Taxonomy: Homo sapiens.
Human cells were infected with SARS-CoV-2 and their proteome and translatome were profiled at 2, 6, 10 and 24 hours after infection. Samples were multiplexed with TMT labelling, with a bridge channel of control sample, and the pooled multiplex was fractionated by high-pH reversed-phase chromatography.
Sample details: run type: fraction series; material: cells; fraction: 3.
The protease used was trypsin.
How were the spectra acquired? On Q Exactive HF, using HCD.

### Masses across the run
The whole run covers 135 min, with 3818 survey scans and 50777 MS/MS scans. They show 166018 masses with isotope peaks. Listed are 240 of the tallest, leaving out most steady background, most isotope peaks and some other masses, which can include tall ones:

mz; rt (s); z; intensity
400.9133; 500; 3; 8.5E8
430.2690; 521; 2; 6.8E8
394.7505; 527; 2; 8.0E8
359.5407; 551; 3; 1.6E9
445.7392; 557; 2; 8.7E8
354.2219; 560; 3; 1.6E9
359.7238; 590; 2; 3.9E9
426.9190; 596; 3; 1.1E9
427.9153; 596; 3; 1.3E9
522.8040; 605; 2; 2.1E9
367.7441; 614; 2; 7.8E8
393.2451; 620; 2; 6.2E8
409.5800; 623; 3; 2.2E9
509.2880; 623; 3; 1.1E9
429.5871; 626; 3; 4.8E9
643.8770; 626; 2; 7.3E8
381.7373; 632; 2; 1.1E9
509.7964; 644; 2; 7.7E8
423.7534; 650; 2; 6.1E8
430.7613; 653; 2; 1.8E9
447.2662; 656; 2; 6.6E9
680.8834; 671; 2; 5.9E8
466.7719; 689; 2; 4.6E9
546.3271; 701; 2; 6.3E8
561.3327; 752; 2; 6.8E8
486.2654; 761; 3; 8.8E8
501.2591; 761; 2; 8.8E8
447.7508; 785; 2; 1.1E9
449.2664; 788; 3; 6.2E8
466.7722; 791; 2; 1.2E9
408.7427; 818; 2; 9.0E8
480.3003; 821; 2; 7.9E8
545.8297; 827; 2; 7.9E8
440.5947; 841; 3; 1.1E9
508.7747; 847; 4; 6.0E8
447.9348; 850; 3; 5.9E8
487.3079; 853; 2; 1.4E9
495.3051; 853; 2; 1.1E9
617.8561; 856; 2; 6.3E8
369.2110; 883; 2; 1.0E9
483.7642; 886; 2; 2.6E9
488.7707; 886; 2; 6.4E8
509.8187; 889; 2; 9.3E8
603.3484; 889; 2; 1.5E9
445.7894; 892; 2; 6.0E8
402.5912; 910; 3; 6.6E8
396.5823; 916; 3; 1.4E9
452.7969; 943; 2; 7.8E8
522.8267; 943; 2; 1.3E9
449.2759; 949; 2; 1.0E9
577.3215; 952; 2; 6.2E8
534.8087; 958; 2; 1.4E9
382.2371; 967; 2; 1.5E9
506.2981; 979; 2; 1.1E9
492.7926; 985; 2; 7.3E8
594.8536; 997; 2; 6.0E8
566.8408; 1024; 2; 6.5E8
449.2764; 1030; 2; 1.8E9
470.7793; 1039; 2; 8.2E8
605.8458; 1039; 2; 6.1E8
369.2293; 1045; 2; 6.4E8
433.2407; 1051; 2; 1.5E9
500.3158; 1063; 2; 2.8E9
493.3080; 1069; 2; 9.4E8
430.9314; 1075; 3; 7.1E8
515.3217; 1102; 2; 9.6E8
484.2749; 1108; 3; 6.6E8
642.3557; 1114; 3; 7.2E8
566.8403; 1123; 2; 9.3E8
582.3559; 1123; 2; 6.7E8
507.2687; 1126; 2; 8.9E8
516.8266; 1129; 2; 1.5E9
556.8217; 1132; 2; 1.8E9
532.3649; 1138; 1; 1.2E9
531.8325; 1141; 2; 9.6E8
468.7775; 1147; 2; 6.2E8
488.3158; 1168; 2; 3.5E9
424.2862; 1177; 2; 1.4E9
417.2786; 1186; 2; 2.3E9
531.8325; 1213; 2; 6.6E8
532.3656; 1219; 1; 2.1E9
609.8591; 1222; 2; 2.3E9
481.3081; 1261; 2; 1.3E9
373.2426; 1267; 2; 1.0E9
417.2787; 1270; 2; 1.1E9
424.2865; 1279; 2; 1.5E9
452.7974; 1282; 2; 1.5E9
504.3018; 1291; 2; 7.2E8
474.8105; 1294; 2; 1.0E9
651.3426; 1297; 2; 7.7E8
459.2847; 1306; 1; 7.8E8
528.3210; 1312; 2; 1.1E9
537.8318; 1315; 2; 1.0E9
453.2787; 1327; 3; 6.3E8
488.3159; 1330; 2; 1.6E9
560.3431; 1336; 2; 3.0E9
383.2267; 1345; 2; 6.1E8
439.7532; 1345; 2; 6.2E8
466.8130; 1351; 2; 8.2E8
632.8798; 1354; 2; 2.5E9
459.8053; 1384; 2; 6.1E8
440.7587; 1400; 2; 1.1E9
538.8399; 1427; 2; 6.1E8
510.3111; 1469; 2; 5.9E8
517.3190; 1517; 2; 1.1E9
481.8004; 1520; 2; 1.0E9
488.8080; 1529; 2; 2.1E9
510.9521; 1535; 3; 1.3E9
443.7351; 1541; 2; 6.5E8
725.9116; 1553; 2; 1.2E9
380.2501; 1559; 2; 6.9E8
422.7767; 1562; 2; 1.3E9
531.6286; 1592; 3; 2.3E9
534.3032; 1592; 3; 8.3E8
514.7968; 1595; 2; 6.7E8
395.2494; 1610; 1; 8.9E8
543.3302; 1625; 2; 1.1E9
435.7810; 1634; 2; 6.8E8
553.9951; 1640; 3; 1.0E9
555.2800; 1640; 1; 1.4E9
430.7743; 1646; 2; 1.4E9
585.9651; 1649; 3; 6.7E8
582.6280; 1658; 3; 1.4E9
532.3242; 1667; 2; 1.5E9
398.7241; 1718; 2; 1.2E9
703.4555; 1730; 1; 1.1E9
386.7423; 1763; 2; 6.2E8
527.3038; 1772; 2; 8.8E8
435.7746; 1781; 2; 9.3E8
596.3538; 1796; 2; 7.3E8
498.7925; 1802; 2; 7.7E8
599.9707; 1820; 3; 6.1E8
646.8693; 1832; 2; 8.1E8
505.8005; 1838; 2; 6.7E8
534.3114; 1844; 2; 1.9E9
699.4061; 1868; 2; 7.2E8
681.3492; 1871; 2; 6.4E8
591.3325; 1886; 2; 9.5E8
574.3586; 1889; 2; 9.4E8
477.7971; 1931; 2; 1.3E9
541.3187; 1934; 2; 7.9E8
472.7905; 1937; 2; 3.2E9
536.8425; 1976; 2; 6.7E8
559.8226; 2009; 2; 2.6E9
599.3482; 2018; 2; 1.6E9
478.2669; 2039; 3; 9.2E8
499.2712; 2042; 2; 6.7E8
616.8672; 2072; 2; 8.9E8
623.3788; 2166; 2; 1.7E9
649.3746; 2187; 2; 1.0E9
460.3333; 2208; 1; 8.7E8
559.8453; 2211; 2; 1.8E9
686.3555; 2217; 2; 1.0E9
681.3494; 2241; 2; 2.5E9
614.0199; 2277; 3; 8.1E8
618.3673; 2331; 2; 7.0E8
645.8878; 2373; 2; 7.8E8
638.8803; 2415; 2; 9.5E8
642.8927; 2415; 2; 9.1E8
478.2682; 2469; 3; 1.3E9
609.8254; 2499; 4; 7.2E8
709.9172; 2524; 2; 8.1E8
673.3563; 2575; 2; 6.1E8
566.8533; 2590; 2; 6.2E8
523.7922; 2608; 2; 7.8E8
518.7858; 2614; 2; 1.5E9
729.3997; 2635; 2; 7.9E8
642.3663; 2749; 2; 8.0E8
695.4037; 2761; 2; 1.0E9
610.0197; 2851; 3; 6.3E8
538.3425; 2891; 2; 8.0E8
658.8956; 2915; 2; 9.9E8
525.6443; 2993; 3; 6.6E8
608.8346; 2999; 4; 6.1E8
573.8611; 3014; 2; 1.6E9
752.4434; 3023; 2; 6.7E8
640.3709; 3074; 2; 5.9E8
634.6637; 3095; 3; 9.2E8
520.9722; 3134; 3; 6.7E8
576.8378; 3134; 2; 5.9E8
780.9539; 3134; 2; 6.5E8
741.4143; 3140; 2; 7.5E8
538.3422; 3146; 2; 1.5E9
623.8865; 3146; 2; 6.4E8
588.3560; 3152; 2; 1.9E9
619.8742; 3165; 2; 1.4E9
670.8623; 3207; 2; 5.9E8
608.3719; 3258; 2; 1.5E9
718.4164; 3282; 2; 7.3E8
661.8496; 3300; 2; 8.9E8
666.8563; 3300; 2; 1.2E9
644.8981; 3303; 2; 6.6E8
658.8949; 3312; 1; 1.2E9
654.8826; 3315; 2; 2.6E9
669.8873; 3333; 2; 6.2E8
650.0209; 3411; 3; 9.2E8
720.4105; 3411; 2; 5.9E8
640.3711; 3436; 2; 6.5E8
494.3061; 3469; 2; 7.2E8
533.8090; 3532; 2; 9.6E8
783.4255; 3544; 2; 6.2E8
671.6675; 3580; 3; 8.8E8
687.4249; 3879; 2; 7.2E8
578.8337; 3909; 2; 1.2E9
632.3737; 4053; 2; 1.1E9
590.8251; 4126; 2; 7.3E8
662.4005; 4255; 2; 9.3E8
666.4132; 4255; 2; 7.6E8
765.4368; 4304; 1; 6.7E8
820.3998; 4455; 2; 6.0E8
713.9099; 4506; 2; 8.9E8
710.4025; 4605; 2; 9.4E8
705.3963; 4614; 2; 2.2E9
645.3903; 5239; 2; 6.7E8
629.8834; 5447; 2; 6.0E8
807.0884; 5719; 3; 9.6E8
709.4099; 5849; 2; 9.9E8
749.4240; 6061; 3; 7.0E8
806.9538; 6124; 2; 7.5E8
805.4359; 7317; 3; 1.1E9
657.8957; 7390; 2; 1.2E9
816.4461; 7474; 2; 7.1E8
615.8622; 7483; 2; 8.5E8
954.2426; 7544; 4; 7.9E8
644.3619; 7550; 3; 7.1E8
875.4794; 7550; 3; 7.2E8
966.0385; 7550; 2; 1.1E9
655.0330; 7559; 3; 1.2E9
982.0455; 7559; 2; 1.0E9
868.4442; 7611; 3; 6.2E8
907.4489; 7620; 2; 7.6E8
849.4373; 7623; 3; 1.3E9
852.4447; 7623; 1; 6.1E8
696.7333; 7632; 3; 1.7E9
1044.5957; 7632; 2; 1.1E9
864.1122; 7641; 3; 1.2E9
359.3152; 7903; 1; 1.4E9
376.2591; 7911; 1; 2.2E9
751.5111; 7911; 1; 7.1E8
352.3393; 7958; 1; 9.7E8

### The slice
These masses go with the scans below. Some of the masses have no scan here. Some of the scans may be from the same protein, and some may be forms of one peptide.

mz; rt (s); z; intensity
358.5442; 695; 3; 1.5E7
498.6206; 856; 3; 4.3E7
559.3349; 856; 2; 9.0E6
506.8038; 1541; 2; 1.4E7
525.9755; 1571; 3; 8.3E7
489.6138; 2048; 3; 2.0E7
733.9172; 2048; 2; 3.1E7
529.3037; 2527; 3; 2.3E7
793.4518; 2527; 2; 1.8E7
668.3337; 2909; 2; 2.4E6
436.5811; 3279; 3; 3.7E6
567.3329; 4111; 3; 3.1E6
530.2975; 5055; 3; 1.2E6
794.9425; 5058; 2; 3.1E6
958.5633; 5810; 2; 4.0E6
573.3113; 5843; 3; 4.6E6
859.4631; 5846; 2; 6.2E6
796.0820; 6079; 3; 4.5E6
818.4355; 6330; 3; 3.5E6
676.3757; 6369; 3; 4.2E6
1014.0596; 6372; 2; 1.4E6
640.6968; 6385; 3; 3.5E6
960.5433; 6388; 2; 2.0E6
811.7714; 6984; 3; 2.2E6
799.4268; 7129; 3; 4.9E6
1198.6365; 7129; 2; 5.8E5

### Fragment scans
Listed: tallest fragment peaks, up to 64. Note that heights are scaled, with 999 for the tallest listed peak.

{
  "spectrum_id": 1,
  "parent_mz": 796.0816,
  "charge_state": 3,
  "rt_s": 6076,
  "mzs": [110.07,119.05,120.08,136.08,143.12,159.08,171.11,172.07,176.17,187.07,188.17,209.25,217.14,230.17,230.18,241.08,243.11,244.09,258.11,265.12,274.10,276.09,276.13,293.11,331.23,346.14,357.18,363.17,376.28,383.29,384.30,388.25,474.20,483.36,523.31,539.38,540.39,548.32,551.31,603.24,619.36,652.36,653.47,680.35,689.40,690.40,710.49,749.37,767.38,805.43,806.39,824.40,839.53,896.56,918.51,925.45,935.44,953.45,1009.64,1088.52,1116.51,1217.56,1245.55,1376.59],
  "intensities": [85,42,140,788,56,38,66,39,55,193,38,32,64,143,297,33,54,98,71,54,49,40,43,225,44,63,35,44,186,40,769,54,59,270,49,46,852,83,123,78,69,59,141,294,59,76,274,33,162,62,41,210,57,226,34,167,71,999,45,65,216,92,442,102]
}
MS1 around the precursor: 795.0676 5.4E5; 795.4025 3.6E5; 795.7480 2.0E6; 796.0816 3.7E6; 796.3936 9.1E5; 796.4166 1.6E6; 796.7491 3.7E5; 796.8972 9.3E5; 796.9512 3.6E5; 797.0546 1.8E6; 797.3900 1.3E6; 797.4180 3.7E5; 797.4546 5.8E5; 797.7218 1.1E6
Peak assignments: no assignments
Leading candidate: unassigned

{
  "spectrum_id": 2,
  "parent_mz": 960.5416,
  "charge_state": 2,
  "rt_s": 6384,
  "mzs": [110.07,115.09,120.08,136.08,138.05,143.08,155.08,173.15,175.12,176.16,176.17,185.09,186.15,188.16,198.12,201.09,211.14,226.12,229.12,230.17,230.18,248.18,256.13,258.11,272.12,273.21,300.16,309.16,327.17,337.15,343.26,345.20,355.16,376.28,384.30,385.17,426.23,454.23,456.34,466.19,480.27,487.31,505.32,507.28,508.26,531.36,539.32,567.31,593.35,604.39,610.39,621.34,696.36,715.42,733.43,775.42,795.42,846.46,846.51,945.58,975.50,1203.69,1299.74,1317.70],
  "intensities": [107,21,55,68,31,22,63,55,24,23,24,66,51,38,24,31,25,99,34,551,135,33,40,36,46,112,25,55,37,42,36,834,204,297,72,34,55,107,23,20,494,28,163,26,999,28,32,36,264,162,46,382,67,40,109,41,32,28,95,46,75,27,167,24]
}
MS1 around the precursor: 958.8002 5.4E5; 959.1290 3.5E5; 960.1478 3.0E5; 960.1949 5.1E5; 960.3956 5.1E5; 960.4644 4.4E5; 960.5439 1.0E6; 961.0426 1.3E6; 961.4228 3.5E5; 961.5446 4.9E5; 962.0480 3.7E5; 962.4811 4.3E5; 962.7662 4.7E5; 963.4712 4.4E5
Peak assignments: 376.28 (y1 +K(tmt)) | 505.32 (y2 +E) | 604.39 (y3 +V) | 733.43 (y4 +E) | 846.51 (y5 +L) | 945.58 (y6 +V) | 1299.74 (y10) | 345.20 (b1 +(tmt)-D) | 508.26 (b2 +Y) | 621.34 (b3 +I) | 775.42 (b5 +PG) | 846.46 (b6 +A) | 975.50 (b7 +E) | 487.31 (y2-H2O) | 715.42 (y4-H2O) | 480.27 (a2) | 593.35 (a3) | 155.08 (int. PG) | 201.09 (int. AE) | 211.14 (int. IP) | 226.12 (int. PGA) | 229.12 (int. EV) | 258.11 (int. GAE) | 300.16 (int. AEV) | 355.16 (int. PGAE) | 454.23 (int. PGAEV) | 567.31 (int. PGAEVL) | 136.08 (Y immonium) | 230.17 (whole tag)
Leading candidate: (tmt)-DYIPGAEVLEVEK(tmt) 0.99
Protein: Protein SDA1 homolog (SDAD1, Q9NVU7)

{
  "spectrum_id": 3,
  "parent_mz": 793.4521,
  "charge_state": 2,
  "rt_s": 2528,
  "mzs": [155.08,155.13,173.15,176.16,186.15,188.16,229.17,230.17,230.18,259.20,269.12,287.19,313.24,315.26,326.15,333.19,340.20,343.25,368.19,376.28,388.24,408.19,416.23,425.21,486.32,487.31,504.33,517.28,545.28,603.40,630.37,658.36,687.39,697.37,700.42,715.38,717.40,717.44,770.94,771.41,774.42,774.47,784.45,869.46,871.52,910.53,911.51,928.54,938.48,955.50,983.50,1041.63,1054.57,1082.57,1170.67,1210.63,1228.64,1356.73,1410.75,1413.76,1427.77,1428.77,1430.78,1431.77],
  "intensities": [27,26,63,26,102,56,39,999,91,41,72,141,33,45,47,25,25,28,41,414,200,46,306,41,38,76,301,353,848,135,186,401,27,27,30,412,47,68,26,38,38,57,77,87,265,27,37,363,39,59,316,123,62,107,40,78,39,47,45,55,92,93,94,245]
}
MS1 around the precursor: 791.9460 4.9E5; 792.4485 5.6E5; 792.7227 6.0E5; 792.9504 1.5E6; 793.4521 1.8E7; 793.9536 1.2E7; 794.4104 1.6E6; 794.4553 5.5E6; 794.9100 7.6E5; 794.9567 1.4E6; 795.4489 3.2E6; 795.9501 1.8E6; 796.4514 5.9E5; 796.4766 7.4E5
Peak assignments: 376.28 (y1 +K(tmt)) | 504.33 (y2 +Q) | 603.40 (y3 +V) | 717.44 (y4 +N) | 774.47 (y5 +G) | 871.52 (y6 +P) | 928.54 (y7 +G) | 1041.63 (y8 +L) | 1170.67 (y9 +E) | 287.19 (b1 +(tmt)-G) | 416.23 (b2 +E) | 545.28 (b3 +E) | 658.36 (b4 +L) | 715.38 (b5 +G) | 869.46 (b7 +PG) | 983.50 (b8 +N) | 1082.57 (b9 +V) | 1210.63 (b10 +Q) | 486.32 (y2-H2O) | 487.31 (y2-NH3) | 700.42 (y4-NH3) | 911.51 (y7-NH3) | 697.37 (b5-H2O) | 259.20 (a1) | 388.24 (a2) | 517.28 (a3) | 630.37 (a4) | 687.39 (a5) | 955.50 (a8) | 1054.57 (a9) | 784.45 (parent-H2O^2) | 155.08 (int. GP) | 269.12 (int. PGN) | 326.15 (int. GPGN) | 368.19 (int. PGNV) | 230.17 (whole tag)
Leading candidate: (tmt)-GEELGPGNVQK(tmt) 0.99
Protein: Mitochondrial carrier homolog 2 (MTCH2, Q9Y6C9)

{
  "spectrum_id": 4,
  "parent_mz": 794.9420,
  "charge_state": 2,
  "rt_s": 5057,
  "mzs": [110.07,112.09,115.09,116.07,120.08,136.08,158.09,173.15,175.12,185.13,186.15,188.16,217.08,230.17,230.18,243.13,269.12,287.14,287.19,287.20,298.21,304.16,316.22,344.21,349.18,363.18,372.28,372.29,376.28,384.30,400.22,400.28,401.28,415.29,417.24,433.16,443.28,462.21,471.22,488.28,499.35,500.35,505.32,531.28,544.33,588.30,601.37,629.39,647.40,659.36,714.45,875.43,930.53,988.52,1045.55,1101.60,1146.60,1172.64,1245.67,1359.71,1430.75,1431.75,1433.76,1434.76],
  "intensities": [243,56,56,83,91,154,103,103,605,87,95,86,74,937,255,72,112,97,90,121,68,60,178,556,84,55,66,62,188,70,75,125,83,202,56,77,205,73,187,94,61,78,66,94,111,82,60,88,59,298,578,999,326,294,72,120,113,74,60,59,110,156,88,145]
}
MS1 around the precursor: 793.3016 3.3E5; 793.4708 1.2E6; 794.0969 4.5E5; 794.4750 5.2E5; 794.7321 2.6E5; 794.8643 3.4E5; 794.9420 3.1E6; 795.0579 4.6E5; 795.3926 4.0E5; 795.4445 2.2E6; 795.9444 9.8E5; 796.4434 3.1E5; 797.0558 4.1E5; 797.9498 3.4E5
Peak assignments: 175.12 (y1 +R) | 304.16 (y2 +E) | 417.24 (y3 +L) | 488.28 (y4 +A) | 601.37 (y5 +L) | 714.45 (y6 +I) | 930.53 (y8 +TD) | 1045.55 (y9 +D) | 1146.60 (y10 +T) | 1245.67 (y11 +V) | 344.21 (b1 +(tmt)-N) | 443.28 (b2 +V) | 544.33 (b3 +T) | 659.36 (b4 +D) | 875.43 (b6 +TD) | 988.52 (b7 +I) | 1101.60 (b8 +L) | 1172.64 (b9 +A) | 158.09 (y1-NH3) | 287.14 (y2-NH3) | 400.22 (y3-NH3) | 316.22 (a1) | 415.29 (a2) | 185.13 (int. LA) | 217.08 (int. TD) | 243.13 (int. LE) | 298.21 (int. ILA) | 433.16 (int. TDTD) | 112.09 (R-NH3 immonium) | 230.17 (whole tag)
Leading candidate: (tmt)-NVTDTDILALER 0.99
Protein: Golgi pH regulator A (GPR89A, B7ZAQ6)

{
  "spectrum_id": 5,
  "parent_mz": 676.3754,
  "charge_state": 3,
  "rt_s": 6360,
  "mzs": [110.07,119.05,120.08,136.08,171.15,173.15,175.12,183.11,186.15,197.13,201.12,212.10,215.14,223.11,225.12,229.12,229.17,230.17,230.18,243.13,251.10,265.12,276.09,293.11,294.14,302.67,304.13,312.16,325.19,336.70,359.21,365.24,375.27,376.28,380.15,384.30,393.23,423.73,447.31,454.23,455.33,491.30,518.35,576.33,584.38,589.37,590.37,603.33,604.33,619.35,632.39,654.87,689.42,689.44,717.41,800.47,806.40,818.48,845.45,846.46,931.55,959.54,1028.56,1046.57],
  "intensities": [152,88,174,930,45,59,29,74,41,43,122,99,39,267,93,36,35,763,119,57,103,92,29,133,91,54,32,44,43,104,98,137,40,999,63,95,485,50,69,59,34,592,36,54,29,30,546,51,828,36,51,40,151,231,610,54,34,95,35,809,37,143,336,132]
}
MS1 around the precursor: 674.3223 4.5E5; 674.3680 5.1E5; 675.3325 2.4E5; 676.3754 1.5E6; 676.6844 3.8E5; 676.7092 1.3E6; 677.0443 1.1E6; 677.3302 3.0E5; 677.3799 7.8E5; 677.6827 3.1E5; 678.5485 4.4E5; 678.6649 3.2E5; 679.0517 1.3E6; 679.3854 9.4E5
Peak assignments: 376.28 (y1 +K(tmt)) | 491.30 (y2 +D) | 590.37 (y3 +V) | 689.44 (y4 +V) | 818.48 (y5 +E) | 393.23 (b1 +(tmt)-Y) | 604.33 (b3 +PN) | 717.41 (b4 +I) | 846.46 (b5 +E) | 959.54 (b6 +L) | 1046.57 (b7 +S) | 800.47 (y5-H2O) | 1028.56 (b7-H2O) | 365.24 (a1) | 576.33 (a3) | 689.42 (a4) | 931.55 (a6) | 183.11 (int. LS-H2O) | 201.12 (int. LS) | 212.10 (int. PN) | 215.14 (int. IE-CO) | 223.11 (int. SY-CO) | 225.12 (int. IE-H2O) | 229.12 (int. EV) | 243.13 (int. IE) | 251.10 (int. SY) | 265.12 (int. YE-CO) | 293.11 (int. YE) | 325.19 (int. PNI) | 380.15 (int. SYE) | 454.23 (int. PNIE) | 136.08 (Y immonium) | 230.17 (whole tag)
Leading candidate: (tmt)-YPNIELSYEVVDK(tmt) 0.99
Protein: U5 small nuclear ribonucleoprotein 200 kDa helicase (SNRNP200, O75643)

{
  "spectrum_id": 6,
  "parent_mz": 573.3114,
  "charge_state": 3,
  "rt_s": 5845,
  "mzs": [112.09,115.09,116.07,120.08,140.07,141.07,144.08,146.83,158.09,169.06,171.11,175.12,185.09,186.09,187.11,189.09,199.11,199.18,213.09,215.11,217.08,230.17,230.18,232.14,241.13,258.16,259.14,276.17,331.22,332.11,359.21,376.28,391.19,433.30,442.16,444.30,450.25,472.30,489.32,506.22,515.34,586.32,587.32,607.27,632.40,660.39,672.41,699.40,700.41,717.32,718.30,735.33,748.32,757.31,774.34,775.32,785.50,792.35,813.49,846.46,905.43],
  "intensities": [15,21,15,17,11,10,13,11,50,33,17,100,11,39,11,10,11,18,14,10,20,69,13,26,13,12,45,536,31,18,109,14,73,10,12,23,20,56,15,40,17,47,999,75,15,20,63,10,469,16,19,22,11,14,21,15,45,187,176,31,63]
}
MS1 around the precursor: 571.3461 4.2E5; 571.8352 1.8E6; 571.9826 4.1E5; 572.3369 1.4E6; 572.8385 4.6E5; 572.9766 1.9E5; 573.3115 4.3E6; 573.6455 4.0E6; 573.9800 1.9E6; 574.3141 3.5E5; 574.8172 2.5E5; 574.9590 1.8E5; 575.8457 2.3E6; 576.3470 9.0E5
Peak assignments: 175.12 (y1 +R) | 276.17 (y2 +T) | 391.19 (y3 +D) | 506.22 (y4 +D) | 607.27 (y5 +T) | 735.33 (y6 +Q) | 792.35 (y7 +G) | 905.43 (y8 +L) | 359.21 (b1 +(tmt)-E) | 472.30 (b2 +I) | 587.32 (b3 +D) | 700.41 (b4 +L) | 813.49 (b5 +L) | 158.09 (y1-NH3) | 258.16 (y2-H2O) | 259.14 (y2-NH3) | 717.32 (y6-H2O) | 718.30 (y6-NH3) | 774.34 (y7-H2O) | 775.32 (y7-NH3) | 331.22 (a1) | 444.30 (a2) | 672.41 (a4) | 785.50 (a5) | 171.11 (int. LG) | 186.09 (int. GQ) | 189.09 (int. TD-CO) | 217.08 (int. TD) | 332.11 (int. TDD) | 112.09 (R-NH3 immonium) | 230.17 (whole tag)
Leading candidate: (tmt)-EIDLLLGQTDDTR 0.99
Protein: U5 small nuclear ribonucleoprotein 200 kDa helicase (SNRNP200, O75643)

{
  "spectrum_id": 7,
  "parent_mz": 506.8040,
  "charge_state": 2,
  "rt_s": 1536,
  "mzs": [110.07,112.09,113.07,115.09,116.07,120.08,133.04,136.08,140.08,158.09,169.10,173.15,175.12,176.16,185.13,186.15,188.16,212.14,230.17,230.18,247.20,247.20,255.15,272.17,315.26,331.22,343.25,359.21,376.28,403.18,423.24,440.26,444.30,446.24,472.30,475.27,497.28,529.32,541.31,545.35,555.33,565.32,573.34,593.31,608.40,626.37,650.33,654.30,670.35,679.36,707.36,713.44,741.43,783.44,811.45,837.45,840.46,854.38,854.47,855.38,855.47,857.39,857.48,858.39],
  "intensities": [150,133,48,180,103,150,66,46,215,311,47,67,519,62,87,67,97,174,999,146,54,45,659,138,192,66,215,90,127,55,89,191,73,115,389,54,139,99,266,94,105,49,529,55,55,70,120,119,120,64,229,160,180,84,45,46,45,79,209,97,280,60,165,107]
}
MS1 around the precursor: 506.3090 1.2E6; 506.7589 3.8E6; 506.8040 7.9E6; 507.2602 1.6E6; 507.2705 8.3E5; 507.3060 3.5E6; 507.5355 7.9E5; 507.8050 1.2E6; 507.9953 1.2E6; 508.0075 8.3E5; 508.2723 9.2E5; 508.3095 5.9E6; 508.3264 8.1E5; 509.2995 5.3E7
Peak assignments: 175.12 (y1 +R) | 272.17 (y2 +P) | 440.26 (y4 +PA) | 541.31 (y5 +T) | 670.35 (y6 +E) | 343.25 (b1 +(tmt)-I) | 472.30 (b2 +E) | 573.34 (b3 +T) | 741.43 (b5 +PA) | 158.09 (y1-NH3) | 255.15 (y2-NH3) | 423.24 (y4-NH3) | 555.33 (b3-H2O) | 315.26 (a1) | 444.30 (a2) | 545.35 (a3) | 713.44 (a5) | 169.10 (int. PA) | 112.09 (R-NH3 immonium) | 230.17 (whole tag)
Leading candidate: (tmt)-IETPAPR 0.95
Protein: Rhotekin (RTKN, Q9BST9) (or a close relative)

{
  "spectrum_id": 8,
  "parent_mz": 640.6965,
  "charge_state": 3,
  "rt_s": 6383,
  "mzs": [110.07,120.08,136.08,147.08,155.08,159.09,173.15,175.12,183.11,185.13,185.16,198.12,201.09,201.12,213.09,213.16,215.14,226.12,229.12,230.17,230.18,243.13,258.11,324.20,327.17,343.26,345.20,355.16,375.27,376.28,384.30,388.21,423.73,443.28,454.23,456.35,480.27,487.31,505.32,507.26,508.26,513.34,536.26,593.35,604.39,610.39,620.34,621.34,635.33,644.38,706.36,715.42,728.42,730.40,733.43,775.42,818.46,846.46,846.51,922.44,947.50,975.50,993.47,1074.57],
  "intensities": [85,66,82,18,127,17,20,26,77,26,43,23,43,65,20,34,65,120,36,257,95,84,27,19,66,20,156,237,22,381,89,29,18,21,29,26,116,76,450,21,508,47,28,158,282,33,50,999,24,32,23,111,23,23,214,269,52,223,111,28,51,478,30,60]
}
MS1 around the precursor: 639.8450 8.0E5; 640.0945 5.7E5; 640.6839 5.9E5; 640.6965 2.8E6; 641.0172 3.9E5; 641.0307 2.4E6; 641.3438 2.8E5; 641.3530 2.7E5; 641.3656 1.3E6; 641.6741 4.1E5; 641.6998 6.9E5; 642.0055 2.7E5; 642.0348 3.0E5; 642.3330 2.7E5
The same neutral mass as scan 2, in a different charge state and at about the same time. The peaks in common include scan 2's b5, b6, b7, y1, y2, y3, y4 and y5.
Peak assignments: 376.28 (y1 +K(tmt)) | 505.32 (y2 +E) | 604.39 (y3 +V) | 733.43 (y4 +E) | 846.51 (y5 +L) | 345.20 (b1 +(tmt)-D) | 508.26 (b2 +Y) | 621.34 (b3 +I) | 775.42 (b5 +PG) | 846.46 (b6 +A) | 975.50 (b7 +E) | 1074.57 (b8 +V) | 487.31 (y2-H2O) | 715.42 (y4-H2O) | 480.27 (a2) | 593.35 (a3) | 818.46 (a6) | 947.50 (a7) | 155.08 (int. PG) | 185.16 (int. VL-CO) | 201.09 (int. AE) | 201.12 (int. EV-CO) | 213.16 (int. VL) | 215.14 (int. LE-CO) | 226.12 (int. PGA) | 229.12 (int. EV) | 243.13 (int. LE) | 258.11 (int. GAE) | 355.16 (int. PGAE) | 454.23 (int. PGAEV) | 136.08 (Y immonium) | 230.17 (whole tag)
Leading candidate: (tmt)-DYIPGAEVLEVEK(tmt) 0.99
Protein: Protein SDA1 homolog (SDAD1, Q9NVU7)

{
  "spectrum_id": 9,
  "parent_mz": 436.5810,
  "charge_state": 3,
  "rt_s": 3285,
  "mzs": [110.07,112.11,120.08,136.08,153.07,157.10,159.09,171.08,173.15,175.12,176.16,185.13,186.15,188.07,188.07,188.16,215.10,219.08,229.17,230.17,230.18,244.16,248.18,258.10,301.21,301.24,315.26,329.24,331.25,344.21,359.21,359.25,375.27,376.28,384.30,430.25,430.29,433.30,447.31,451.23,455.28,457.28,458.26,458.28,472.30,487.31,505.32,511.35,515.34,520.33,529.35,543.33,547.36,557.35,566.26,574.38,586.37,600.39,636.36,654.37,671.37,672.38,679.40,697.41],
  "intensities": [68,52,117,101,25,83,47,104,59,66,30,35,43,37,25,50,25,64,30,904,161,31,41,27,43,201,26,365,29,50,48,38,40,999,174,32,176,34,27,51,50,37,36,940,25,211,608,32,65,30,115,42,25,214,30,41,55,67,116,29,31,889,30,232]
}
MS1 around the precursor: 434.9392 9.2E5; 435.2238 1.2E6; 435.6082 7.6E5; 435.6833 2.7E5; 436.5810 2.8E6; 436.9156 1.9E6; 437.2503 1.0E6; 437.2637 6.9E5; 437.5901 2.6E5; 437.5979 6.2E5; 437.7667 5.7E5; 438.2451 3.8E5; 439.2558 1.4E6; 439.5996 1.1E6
Peak assignments: 376.28 (y1 +K(tmt)) | 505.32 (y2 +E) | 636.36 (y3 +M) | 329.24 (b1 +(tmt)-V) | 458.28 (b2 +E) | 557.35 (b3 +V) | 672.38 (b4 +D) | 359.25 (y1-NH3) | 487.31 (y2-H2O) | 244.16 (y2-H2O^2) | 654.37 (b4-H2O) | 301.24 (a1) | 430.29 (a2) | 529.35 (a3) | 215.10 (int. VD) | 230.17 (whole tag)
Leading candidate: (tmt)-VEVDMEK(tmt) 0.99
Protein: Vesicle-fusing ATPase (NSF, P46459) (or a close relative)

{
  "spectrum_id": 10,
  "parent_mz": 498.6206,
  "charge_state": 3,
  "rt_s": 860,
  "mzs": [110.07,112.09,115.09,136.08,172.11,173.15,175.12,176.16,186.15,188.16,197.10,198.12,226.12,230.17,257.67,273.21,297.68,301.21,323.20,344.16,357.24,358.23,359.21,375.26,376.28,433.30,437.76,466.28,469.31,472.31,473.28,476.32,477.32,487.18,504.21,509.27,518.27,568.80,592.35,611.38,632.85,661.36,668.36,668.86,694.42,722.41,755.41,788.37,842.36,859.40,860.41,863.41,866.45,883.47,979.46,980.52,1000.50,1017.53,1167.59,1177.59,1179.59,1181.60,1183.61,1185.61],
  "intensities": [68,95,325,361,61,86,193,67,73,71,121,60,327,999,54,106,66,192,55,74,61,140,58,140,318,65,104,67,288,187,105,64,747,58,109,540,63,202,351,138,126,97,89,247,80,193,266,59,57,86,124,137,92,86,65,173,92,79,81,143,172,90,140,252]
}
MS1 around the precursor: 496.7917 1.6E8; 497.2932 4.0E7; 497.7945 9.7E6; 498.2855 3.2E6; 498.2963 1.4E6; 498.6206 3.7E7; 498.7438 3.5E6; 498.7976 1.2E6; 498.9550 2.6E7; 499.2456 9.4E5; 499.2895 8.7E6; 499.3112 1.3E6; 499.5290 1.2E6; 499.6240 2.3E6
Peak assignments: 376.28 (y1 +K(tmt)) | 477.32 (y2 +T) | 592.35 (y3 +D) | 755.41 (y4 +Y) | 883.47 (y5 +Q) | 980.52 (y6 +P) | 301.21 (b1 +(tmt)-A) | 358.23 (b2 +G) | 257.67 (b3^2 +R) | 611.38 (b4 +P) | 1017.53 (b7 +QYD) | 509.27 (b7^2) | 866.45 (y5-NH3) | 297.68 (b4-NH3^2) | 722.41 (b5-NH3) | 1000.50 (b7-NH3) | 273.21 (a1) | 504.21 (int. PQYD) | 112.09 (R-NH3 immonium) | 136.08 (Y immonium) | 230.17 (whole tag)
Leading candidate: (tmt)-AGRPQYDTK(tmt) 0.99
Protein: U5 small nuclear ribonucleoprotein 200 kDa helicase (SNRNP200, O75643)

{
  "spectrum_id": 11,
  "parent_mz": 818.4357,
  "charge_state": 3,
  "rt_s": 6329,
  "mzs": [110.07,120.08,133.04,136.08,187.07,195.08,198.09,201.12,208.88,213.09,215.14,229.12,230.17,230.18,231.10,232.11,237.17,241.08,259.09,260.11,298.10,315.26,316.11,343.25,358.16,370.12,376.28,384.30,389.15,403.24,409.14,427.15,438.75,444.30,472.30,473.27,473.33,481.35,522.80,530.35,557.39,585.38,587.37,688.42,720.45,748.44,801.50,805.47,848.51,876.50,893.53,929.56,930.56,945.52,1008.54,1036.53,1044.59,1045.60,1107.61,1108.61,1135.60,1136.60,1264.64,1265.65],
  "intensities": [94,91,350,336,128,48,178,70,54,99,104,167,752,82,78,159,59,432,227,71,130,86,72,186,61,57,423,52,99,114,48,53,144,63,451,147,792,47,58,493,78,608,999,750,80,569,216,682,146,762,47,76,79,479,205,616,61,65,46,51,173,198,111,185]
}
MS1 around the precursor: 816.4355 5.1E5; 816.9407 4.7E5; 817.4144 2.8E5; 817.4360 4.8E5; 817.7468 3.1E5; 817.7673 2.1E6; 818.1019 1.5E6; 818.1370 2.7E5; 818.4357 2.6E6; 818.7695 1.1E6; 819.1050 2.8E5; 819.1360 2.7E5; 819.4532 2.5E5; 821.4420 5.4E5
Peak assignments: 376.28 (y1 +K(tmt)) | 473.33 (y2 +P) | 237.17 (y2^2) | 530.35 (y3 +G) | 587.37 (y4 +G) | 688.42 (y5 +T) | 801.50 (y6 +L) | 929.56 (y8 +GA) | 343.25 (b1 +(tmt)-L) | 472.30 (b2 +E) | 585.38 (b3 +L) | 748.44 (b4 +Y) | 805.47 (b5 +G) | 876.50 (b6 +A) | 1036.53 (b7 +C(cam)) | 1135.60 (b8 +V) | 1264.64 (b9 +E) | 315.26 (a1) | 444.30 (a2) | 557.39 (a3) | 720.45 (a4) | 848.51 (a6) | 1008.54 (a7) | 1107.61 (a8) | 187.07 (int. EG) | 201.12 (int. VE-CO) | 215.14 (int. LT) | 229.12 (int. VE) | 231.10 (int. EE-CO) | 232.11 (int. C(cam)V-CO) | 241.08 (int. EE-H2O) | 259.09 (int. EE) | 260.11 (int. C(cam)V) | 298.10 (int. EEG-H2O) | 316.11 (int. EEG) | 358.16 (int. VEE) | 389.15 (int. C(cam)VE) | 133.04 (C(cam) immonium) | 136.08 (Y immonium) | 230.17 (whole tag) | 930.56 (y8 iso1) | 1108.61 (a8 iso1) | 1136.60 (b8 iso1) | 1265.65 (b9 iso1)
Leading candidate: (tmt)-LELYGAC(cam)VEEEGALTGGPK(tmt) as its M+2 isotope 0.99
Protein: Rhotekin (RTKN, Q9BST9)

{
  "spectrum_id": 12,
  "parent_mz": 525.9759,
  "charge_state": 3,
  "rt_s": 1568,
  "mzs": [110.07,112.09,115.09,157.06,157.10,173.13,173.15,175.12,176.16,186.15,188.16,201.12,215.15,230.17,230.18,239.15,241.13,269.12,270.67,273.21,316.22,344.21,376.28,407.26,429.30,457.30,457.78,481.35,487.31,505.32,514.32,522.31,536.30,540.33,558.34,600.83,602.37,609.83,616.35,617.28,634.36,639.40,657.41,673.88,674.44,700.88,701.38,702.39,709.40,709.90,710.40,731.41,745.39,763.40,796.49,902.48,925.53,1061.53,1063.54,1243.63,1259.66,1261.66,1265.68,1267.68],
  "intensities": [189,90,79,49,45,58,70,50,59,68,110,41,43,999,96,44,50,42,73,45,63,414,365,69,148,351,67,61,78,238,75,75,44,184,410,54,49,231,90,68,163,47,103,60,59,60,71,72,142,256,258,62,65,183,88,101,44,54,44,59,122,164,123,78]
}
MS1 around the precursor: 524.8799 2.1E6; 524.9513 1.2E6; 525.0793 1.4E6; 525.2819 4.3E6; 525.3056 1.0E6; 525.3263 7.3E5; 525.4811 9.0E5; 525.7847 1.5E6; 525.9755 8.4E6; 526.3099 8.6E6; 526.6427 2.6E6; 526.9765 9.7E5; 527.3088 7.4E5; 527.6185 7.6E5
Peak assignments: 376.28 (y1 +K(tmt)) | 505.32 (y2 +E) | 634.36 (y3 +E) | 763.40 (y4 +E) | 344.21 (b1 +(tmt)-N) | 457.30 (b2 +I) | 558.34 (b3 +T) | 657.41 (b4 +V) | 407.26 (b5^2 +R) | 536.30 (b7^2 +EE) | 600.83 (b8^2 +E) | 487.31 (y2-H2O) | 616.35 (y3-H2O) | 745.39 (y4-H2O) | 902.48 (y5-NH3) | 540.33 (b3-H2O) | 639.40 (b4-H2O) | 796.49 (b5-NH3) | 925.53 (b6-NH3) | 316.22 (a1) | 429.30 (a2) | 173.13 (int. TV-CO) | 201.12 (int. TV) | 112.09 (R-NH3 immonium) | 230.17 (whole tag)
Leading candidate: (tmt)-NITVREEEK(tmt) 0.99
Protein: U5 small nuclear ribonucleoprotein 200 kDa helicase (SNRNP200, O75643)

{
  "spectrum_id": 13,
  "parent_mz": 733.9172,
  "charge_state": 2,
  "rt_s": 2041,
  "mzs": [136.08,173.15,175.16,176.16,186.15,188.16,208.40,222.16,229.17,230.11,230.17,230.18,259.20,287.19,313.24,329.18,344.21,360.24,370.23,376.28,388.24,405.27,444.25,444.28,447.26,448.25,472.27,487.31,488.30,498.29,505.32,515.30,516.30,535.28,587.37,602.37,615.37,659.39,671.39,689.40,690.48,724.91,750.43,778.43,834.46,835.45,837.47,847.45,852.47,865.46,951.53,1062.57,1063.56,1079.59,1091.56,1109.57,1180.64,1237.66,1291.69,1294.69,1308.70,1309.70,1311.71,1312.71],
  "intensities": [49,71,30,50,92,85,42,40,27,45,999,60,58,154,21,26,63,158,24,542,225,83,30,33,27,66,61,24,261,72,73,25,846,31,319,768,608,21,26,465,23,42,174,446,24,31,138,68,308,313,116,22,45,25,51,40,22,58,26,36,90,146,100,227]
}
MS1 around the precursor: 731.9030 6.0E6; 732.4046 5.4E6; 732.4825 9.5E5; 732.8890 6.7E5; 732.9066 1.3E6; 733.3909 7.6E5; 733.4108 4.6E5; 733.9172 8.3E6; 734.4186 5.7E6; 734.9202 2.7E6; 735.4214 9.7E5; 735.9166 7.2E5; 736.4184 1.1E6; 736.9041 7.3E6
Peak assignments: 376.28 (y1 +K(tmt)) | 505.32 (y2 +E) | 602.37 (y3 +P) | 689.40 (y4 +S) | 852.47 (y5 +Y) | 951.53 (y6 +V) | 1079.59 (y7 +Q) | 1180.64 (y8 +T) | 287.19 (b1 +(tmt)-G) | 388.24 (b2 +T) | 516.30 (b3 +Q) | 615.37 (b4 +V) | 778.43 (b5 +Y) | 865.46 (b6 +S) | 1091.56 (b8 +PE) | 487.31 (y2-H2O) | 671.39 (y4-H2O) | 834.46 (y5-H2O) | 1062.57 (y7-NH3) | 370.23 (b2-H2O) | 498.29 (b3-H2O) | 847.45 (b6-H2O) | 259.20 (a1) | 360.24 (a2) | 488.30 (a3) | 587.37 (a4) | 750.43 (a5) | 837.47 (a6) | 1063.56 (a8) | 724.91 (parent-H2O^2) | 230.11 (int. TQ) | 329.18 (int. TQV) | 136.08 (Y immonium) | 230.17 (whole tag)
Leading candidate: (tmt)-GTQVYSPEK(tmt) 0.99
Protein: U5 small nuclear ribonucleoprotein 200 kDa helicase (SNRNP200, O75643)

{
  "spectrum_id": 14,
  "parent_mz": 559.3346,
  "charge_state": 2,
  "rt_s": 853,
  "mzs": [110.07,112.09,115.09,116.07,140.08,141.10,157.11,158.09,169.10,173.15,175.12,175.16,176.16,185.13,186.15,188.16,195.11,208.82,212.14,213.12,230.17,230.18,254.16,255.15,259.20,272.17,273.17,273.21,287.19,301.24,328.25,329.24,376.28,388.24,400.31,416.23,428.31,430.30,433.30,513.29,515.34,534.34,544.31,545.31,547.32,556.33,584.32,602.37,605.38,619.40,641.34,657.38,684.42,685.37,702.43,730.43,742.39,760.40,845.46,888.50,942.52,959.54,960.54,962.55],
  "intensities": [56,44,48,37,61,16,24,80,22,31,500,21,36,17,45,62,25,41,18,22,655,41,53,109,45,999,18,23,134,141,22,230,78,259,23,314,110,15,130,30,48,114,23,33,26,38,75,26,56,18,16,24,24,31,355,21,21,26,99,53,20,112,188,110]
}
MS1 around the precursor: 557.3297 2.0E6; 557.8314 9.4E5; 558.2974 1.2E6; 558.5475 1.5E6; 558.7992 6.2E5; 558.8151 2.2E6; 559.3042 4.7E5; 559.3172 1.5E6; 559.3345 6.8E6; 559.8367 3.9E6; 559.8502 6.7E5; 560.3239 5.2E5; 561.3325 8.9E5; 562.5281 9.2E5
Peak assignments: 376.28 (y1 +K(tmt)) | 433.30 (y2 +G) | 534.34 (y3 +T) | 605.38 (y4 +A) | 702.43 (y5 +P) | 287.19 (b1 +(tmt)-G) | 416.23 (b2 +E) | 513.29 (b3 +P) | 584.32 (b4 +A) | 685.37 (b5 +T) | 742.39 (b6 +G) | 684.42 (y5-H2O) | 259.20 (a1) | 388.24 (a2) | 556.33 (a4) | 657.38 (a5) | 230.17 (whole tag)
Leading candidate: (tmt)-GEPATGK(tmt) 0.99
Protein: Vesicle-fusing ATPase (NSF, P46459)

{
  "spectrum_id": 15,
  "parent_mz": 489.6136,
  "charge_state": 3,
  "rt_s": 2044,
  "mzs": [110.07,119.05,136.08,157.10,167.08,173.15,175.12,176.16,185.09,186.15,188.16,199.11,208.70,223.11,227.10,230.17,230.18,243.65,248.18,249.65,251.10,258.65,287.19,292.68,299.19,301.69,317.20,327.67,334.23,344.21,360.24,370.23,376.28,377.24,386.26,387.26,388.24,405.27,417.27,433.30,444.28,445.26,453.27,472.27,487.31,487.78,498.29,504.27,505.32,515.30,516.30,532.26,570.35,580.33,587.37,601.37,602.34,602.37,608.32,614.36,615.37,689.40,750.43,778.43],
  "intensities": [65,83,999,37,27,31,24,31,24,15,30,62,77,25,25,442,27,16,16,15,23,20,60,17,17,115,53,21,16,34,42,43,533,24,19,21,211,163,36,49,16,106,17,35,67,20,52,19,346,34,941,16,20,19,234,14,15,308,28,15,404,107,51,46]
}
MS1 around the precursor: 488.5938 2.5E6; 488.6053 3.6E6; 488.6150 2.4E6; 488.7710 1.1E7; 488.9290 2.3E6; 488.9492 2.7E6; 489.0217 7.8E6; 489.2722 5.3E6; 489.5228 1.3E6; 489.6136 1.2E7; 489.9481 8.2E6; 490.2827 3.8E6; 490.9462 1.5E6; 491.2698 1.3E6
The same neutral mass as scan 13, in a different charge state and at about the same time. Shared peaks include scan 13's b2, b3, b4, b5, y1, y2, y3 and y4.
Peak assignments: 376.28 (y1 +K(tmt)) | 505.32 (y2 +E) | 602.37 (y3 +P) | 301.69 (y3^2) | 689.40 (y4 +S) | 287.19 (b1 +(tmt)-G) | 388.24 (b2 +T) | 516.30 (b3 +Q) | 615.37 (b4 +V) | 778.43 (b5 +Y) | 487.31 (y2-H2O) | 292.68 (y3-H2O^2) | 370.23 (b2-H2O) | 498.29 (b3-H2O) | 360.24 (a2) | 587.37 (a4) | 750.43 (a5) | 157.10 (int. SP-CO) | 167.08 (int. SP-H2O) | 185.09 (int. SP) | 199.11 (int. PE-CO) | 223.11 (int. YS-CO) | 227.10 (int. PE) | 251.10 (int. YS) | 136.08 (Y immonium) | 230.17 (whole tag)
Leading candidate: (tmt)-GTQVYSPEK(tmt) 0.99
Protein: U5 small nuclear ribonucleoprotein 200 kDa helicase (SNRNP200, O75643)

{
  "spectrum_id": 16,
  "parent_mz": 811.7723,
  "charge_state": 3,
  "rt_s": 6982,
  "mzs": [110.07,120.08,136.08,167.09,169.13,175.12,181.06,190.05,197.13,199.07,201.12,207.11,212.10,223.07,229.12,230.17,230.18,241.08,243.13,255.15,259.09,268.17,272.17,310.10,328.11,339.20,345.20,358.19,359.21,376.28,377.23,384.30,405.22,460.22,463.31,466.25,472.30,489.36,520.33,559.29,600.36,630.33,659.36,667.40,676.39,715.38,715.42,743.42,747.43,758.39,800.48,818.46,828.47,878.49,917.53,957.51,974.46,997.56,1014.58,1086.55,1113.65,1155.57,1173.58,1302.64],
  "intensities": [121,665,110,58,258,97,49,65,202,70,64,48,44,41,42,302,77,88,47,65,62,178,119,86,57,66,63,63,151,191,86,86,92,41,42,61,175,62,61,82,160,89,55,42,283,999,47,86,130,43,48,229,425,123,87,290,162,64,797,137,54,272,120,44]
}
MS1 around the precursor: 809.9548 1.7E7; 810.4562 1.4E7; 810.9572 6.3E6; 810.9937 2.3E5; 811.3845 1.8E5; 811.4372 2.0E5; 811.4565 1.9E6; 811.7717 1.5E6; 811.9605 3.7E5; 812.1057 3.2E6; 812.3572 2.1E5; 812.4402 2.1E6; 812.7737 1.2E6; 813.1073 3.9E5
Peak assignments: 175.12 (y1 +R) | 272.17 (y2 +P) | 466.25 (y4 +GH) | 676.39 (y6 +PL) | 747.43 (y7 +A) | 818.46 (y8 +A) | 917.53 (y9 +V) | 1014.58 (y10 +P) | 1113.65 (y11 +V) | 359.21 (b1 +(tmt)-E) | 472.30 (b2 +I) | 600.36 (b3 +Q) | 715.38 (b4 +D) | 828.47 (b5 +L) | 957.51 (b6 +E) | 1086.55 (b7 +E) | 1173.58 (b8 +S) | 255.15 (y2-NH3) | 659.36 (y6-NH3) | 997.56 (y10-NH3) | 1155.57 (b8-H2O) | 1302.64 (b9-H2O) | 800.48 (a5) | 169.13 (int. VP-CO) | 197.13 (int. VP) | 201.12 (int. DL-CO) | 229.12 (int. DL) | 241.08 (int. EE-H2O) | 243.13 (int. LE) | 259.09 (int. EE) | 268.17 (int. PVA) | 339.20 (int. PVAA) | 405.22 (int. PLGH) | 110.07 (H immonium) | 120.08 (F immonium) | 230.17 (whole tag)
Leading candidate: (tmt)-EIQDLEESFVPVAAPLGHPR 0.99
Protein: Neugrin (NGRN, Q9NPE2)

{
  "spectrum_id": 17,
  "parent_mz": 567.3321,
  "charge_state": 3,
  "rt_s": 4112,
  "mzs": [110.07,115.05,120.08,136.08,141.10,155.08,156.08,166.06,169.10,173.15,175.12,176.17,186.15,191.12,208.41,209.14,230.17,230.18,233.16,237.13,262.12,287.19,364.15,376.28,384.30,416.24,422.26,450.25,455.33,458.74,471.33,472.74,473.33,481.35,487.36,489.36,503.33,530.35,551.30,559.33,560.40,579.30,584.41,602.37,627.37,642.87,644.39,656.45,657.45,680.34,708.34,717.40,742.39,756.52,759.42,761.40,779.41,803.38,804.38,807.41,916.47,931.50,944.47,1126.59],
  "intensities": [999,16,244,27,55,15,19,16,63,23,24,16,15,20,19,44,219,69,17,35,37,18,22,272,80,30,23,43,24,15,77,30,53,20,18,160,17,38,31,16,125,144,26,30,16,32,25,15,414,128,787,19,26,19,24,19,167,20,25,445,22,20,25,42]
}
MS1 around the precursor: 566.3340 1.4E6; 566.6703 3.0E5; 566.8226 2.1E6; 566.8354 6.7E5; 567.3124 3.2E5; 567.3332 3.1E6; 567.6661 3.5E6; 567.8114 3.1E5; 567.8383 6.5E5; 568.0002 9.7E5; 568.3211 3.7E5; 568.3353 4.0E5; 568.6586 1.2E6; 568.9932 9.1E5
Peak assignments: 376.28 (y1 +K(tmt)) | 489.36 (y2 +L) | 560.40 (y3 +A) | 657.45 (y4 +P) | 756.52 (y5 +V) | 287.19 (b1 +(tmt)-G) | 450.25 (b2 +Y) | 579.30 (b3 +E) | 708.34 (b4 +E) | 807.41 (b5 +V) | 944.47 (b6 +H) | 472.74 (b6^2) | 422.26 (a2) | 551.30 (a3) | 680.34 (a4) | 779.41 (a5) | 916.47 (a6) | 141.10 (int. PA-CO) | 169.10 (int. PA) | 209.14 (int. VH-CO) | 237.13 (int. VH) | 110.07 (H immonium) | 136.08 (Y immonium) | 230.17 (whole tag)
Leading candidate: (tmt)-GYEEVHVPALK(tmt) 0.99
Protein: U5 small nuclear ribonucleoprotein 200 kDa helicase (SNRNP200, O75643)

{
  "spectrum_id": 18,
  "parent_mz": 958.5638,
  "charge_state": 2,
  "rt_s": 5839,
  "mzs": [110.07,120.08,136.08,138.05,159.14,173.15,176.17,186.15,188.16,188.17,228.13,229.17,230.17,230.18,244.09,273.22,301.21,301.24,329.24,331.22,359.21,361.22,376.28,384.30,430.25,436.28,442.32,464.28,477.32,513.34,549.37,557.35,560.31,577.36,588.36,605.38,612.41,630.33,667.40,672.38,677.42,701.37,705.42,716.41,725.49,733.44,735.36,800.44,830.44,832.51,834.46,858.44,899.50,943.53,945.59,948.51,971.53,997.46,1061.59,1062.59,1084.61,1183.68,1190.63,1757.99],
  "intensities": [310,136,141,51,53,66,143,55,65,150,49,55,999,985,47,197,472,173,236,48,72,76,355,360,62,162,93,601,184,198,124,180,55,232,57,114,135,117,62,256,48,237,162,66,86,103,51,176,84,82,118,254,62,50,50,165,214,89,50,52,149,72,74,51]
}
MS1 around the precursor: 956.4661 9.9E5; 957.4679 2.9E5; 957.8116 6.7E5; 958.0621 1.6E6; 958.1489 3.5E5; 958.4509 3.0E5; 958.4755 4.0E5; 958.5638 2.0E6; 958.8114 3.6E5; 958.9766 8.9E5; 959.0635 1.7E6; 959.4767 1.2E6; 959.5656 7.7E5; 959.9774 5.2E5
Peak assignments: 376.28 (y1 +K(tmt)) | 477.32 (y2 +T) | 605.38 (y3 +Q) | 733.44 (y4 +Q) | 832.51 (y5 +V) | 945.59 (y6 +L) | 329.24 (b1 +(tmt)-V) | 442.32 (b2 +L) | 557.35 (b3 +D) | 672.38 (b4 +D) | 858.44 (b6 +GE) | 971.53 (b7 +L) | 1084.61 (b8 +L) | 1183.68 (b9 +V) | 588.36 (y3-NH3) | 716.41 (y4-NH3) | 301.24 (a1) | 830.44 (a6) | 943.53 (a7) | 230.17 (whole tag)
Leading candidate: (tmt)-VLDDGELLVQQTK(tmt) 0.99
Protein: Vesicle-fusing ATPase (NSF, P46459)

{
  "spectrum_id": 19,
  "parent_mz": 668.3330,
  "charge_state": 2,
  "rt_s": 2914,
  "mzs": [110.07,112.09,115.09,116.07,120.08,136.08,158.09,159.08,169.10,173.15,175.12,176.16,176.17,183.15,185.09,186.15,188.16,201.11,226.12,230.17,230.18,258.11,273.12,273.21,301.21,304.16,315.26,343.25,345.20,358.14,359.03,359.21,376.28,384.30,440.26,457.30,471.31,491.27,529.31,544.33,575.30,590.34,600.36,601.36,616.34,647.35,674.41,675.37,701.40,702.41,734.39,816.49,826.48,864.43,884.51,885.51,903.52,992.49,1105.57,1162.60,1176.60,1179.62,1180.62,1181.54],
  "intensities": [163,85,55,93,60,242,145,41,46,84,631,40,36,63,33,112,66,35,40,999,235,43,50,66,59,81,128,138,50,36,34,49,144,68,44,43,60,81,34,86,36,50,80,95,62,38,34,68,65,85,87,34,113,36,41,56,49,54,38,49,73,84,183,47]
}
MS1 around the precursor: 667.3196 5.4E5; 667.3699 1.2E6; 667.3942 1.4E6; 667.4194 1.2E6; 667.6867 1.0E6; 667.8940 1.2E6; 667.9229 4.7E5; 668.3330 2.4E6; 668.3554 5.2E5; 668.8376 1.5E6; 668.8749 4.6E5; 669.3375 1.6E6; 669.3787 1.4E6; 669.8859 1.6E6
Peak assignments: 175.12 (y1 +R) | 304.16 (y2 +E) | 343.25 (b1 +(tmt)-L) | 457.30 (b2 +N) | 544.33 (b3 +S) | 675.37 (b4 +M) | 158.09 (y1-NH3) | 315.26 (a1) | 358.14 (int. PME) | 112.09 (R-NH3 immonium) | 230.17 (whole tag)
Leading candidate: (tmt)-LNSMPMEER 0.99
Protein: Protein SDA1 homolog (SDAD1, Q9NVU7)

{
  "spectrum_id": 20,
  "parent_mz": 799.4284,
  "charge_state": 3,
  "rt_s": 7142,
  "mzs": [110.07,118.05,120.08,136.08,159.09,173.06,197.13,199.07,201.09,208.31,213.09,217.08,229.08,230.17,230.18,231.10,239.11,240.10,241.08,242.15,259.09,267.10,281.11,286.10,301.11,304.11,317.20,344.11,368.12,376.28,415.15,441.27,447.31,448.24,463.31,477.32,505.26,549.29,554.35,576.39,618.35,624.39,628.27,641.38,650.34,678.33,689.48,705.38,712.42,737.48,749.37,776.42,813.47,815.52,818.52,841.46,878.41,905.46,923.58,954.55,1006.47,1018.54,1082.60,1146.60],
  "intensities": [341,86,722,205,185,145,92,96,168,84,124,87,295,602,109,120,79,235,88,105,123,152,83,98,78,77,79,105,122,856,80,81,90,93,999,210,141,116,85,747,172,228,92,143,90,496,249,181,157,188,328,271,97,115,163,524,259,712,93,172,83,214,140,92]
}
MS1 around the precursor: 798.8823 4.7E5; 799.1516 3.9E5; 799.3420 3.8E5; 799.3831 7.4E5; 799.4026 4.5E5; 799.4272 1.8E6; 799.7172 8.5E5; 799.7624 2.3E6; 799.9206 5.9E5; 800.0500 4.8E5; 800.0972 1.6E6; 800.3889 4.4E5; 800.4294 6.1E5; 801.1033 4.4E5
Peak assignments: 376.28 (y1 +K(tmt)) | 463.31 (y2 +S) | 576.39 (y3 +L) | 689.48 (y4 +I) | 818.52 (y5 +E) | 505.26 (b2 +(tmt)-M(ox)Q) | 618.35 (b3 +L) | 705.38 (b4 +S) | 776.42 (b5 +A) | 905.46 (b6 +E) | 1018.54 (b7 +L) | 1146.60 (b8 +Q) | 441.27 (b2-CH4SO) | 554.35 (b3-CH4SO) | 641.38 (b4-CH4SO) | 712.42 (b5-CH4SO) | 841.46 (b6-CH4SO) | 954.55 (b7-CH4SO) | 1082.60 (b8-CH4SO) | 286.10 (int. SDT-H2O) | 304.11 (int. SDT) | 230.17 (whole tag)
Leading candidate: (tmt)-M(ox)QLSAELQSDTEEILSK(tmt) 0.99
Protein: U5 small nuclear ribonucleoprotein 200 kDa helicase (SNRNP200, O75643)

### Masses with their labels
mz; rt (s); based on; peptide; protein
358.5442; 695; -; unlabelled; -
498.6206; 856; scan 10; (tmt)-AGRPQYDTK(tmt); SNRNP200
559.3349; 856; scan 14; (tmt)-GEPATGK(tmt); NSF
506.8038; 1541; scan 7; (tmt)-IETPAPR; RTKN (or a close relative)
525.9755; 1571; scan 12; (tmt)-NITVREEEK(tmt); SNRNP200
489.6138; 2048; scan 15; (tmt)-GTQVYSPEK(tmt); SNRNP200
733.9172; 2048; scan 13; (tmt)-GTQVYSPEK(tmt); SNRNP200
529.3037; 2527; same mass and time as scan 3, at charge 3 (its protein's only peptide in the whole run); (tmt)-GEELGPGNVQK(tmt); MTCH2 (rests on one peptide)
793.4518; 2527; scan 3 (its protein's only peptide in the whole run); (tmt)-GEELGPGNVQK(tmt); MTCH2 (rests on one peptide)
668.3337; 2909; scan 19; (tmt)-LNSMPMEER; SDAD1
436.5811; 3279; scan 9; (tmt)-VEVDMEK(tmt); NSF (or a close relative)
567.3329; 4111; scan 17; (tmt)-GYEEVHVPALK(tmt); SNRNP200
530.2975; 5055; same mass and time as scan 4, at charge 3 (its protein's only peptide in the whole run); (tmt)-NVTDTDILALER; GPR89A (rests on one peptide)
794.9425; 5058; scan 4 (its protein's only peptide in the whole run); (tmt)-NVTDTDILALER; GPR89A (rests on one peptide)
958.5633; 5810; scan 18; (tmt)-VLDDGELLVQQTK(tmt); NSF
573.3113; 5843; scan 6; (tmt)-EIDLLLGQTDDTR; SNRNP200
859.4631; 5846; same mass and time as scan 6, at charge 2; (tmt)-EIDLLLGQTDDTR; SNRNP200
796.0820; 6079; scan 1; unlabelled; -
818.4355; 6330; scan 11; (tmt)-LELYGAC(cam)VEEEGALTGGPK(tmt) as its M+2 isotope; RTKN
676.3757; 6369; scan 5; (tmt)-YPNIELSYEVVDK(tmt); SNRNP200
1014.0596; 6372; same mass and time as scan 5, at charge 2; (tmt)-YPNIELSYEVVDK(tmt); SNRNP200
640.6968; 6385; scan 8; (tmt)-DYIPGAEVLEVEK(tmt); SDAD1
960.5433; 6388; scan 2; (tmt)-DYIPGAEVLEVEK(tmt); SDAD1
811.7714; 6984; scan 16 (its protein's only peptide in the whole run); (tmt)-EIQDLEESFVPVAAPLGHPR; NGRN (rests on one peptide)
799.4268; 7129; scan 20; (tmt)-M(ox)QLSAELQSDTEEILSK(tmt); SNRNP200
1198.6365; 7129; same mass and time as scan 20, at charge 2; (tmt)-M(ox)QLSAELQSDTEEILSK(tmt); SNRNP200

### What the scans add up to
- Scans 2, 8 and 19: 2 peptides of Protein SDA1 homolog (SDAD1, Q9NVU7). These scans cover residues 474-486 and 530-538 of its 687 residues.
- Scans 5, 6, 10, 12, 13, 15, 17 and 20: 7 peptides of U5 small nuclear ribonucleoprotein 200 kDa helicase (SNRNP200, O75643). These scans cover residues 156-168, 441-451, 830-838, 856-864, 1026-1034, 1902-1918 and 2014-2026 of its 2136 residues.
- Scans 7 and 11: 2 peptides of Rhotekin (RTKN, Q9BST9). These scans cover residues 193-211 and 431-437 of its 563 residues. 1 of the peptides could also come from a close relative.
- Scans 9, 14 and 18: 3 peptides of Vesicle-fusing ATPase (NSF, P46459). These scans cover residues 162-168, 463-469 and 517-529 of its 744 residues. 1 of the peptides could also come from a close relative.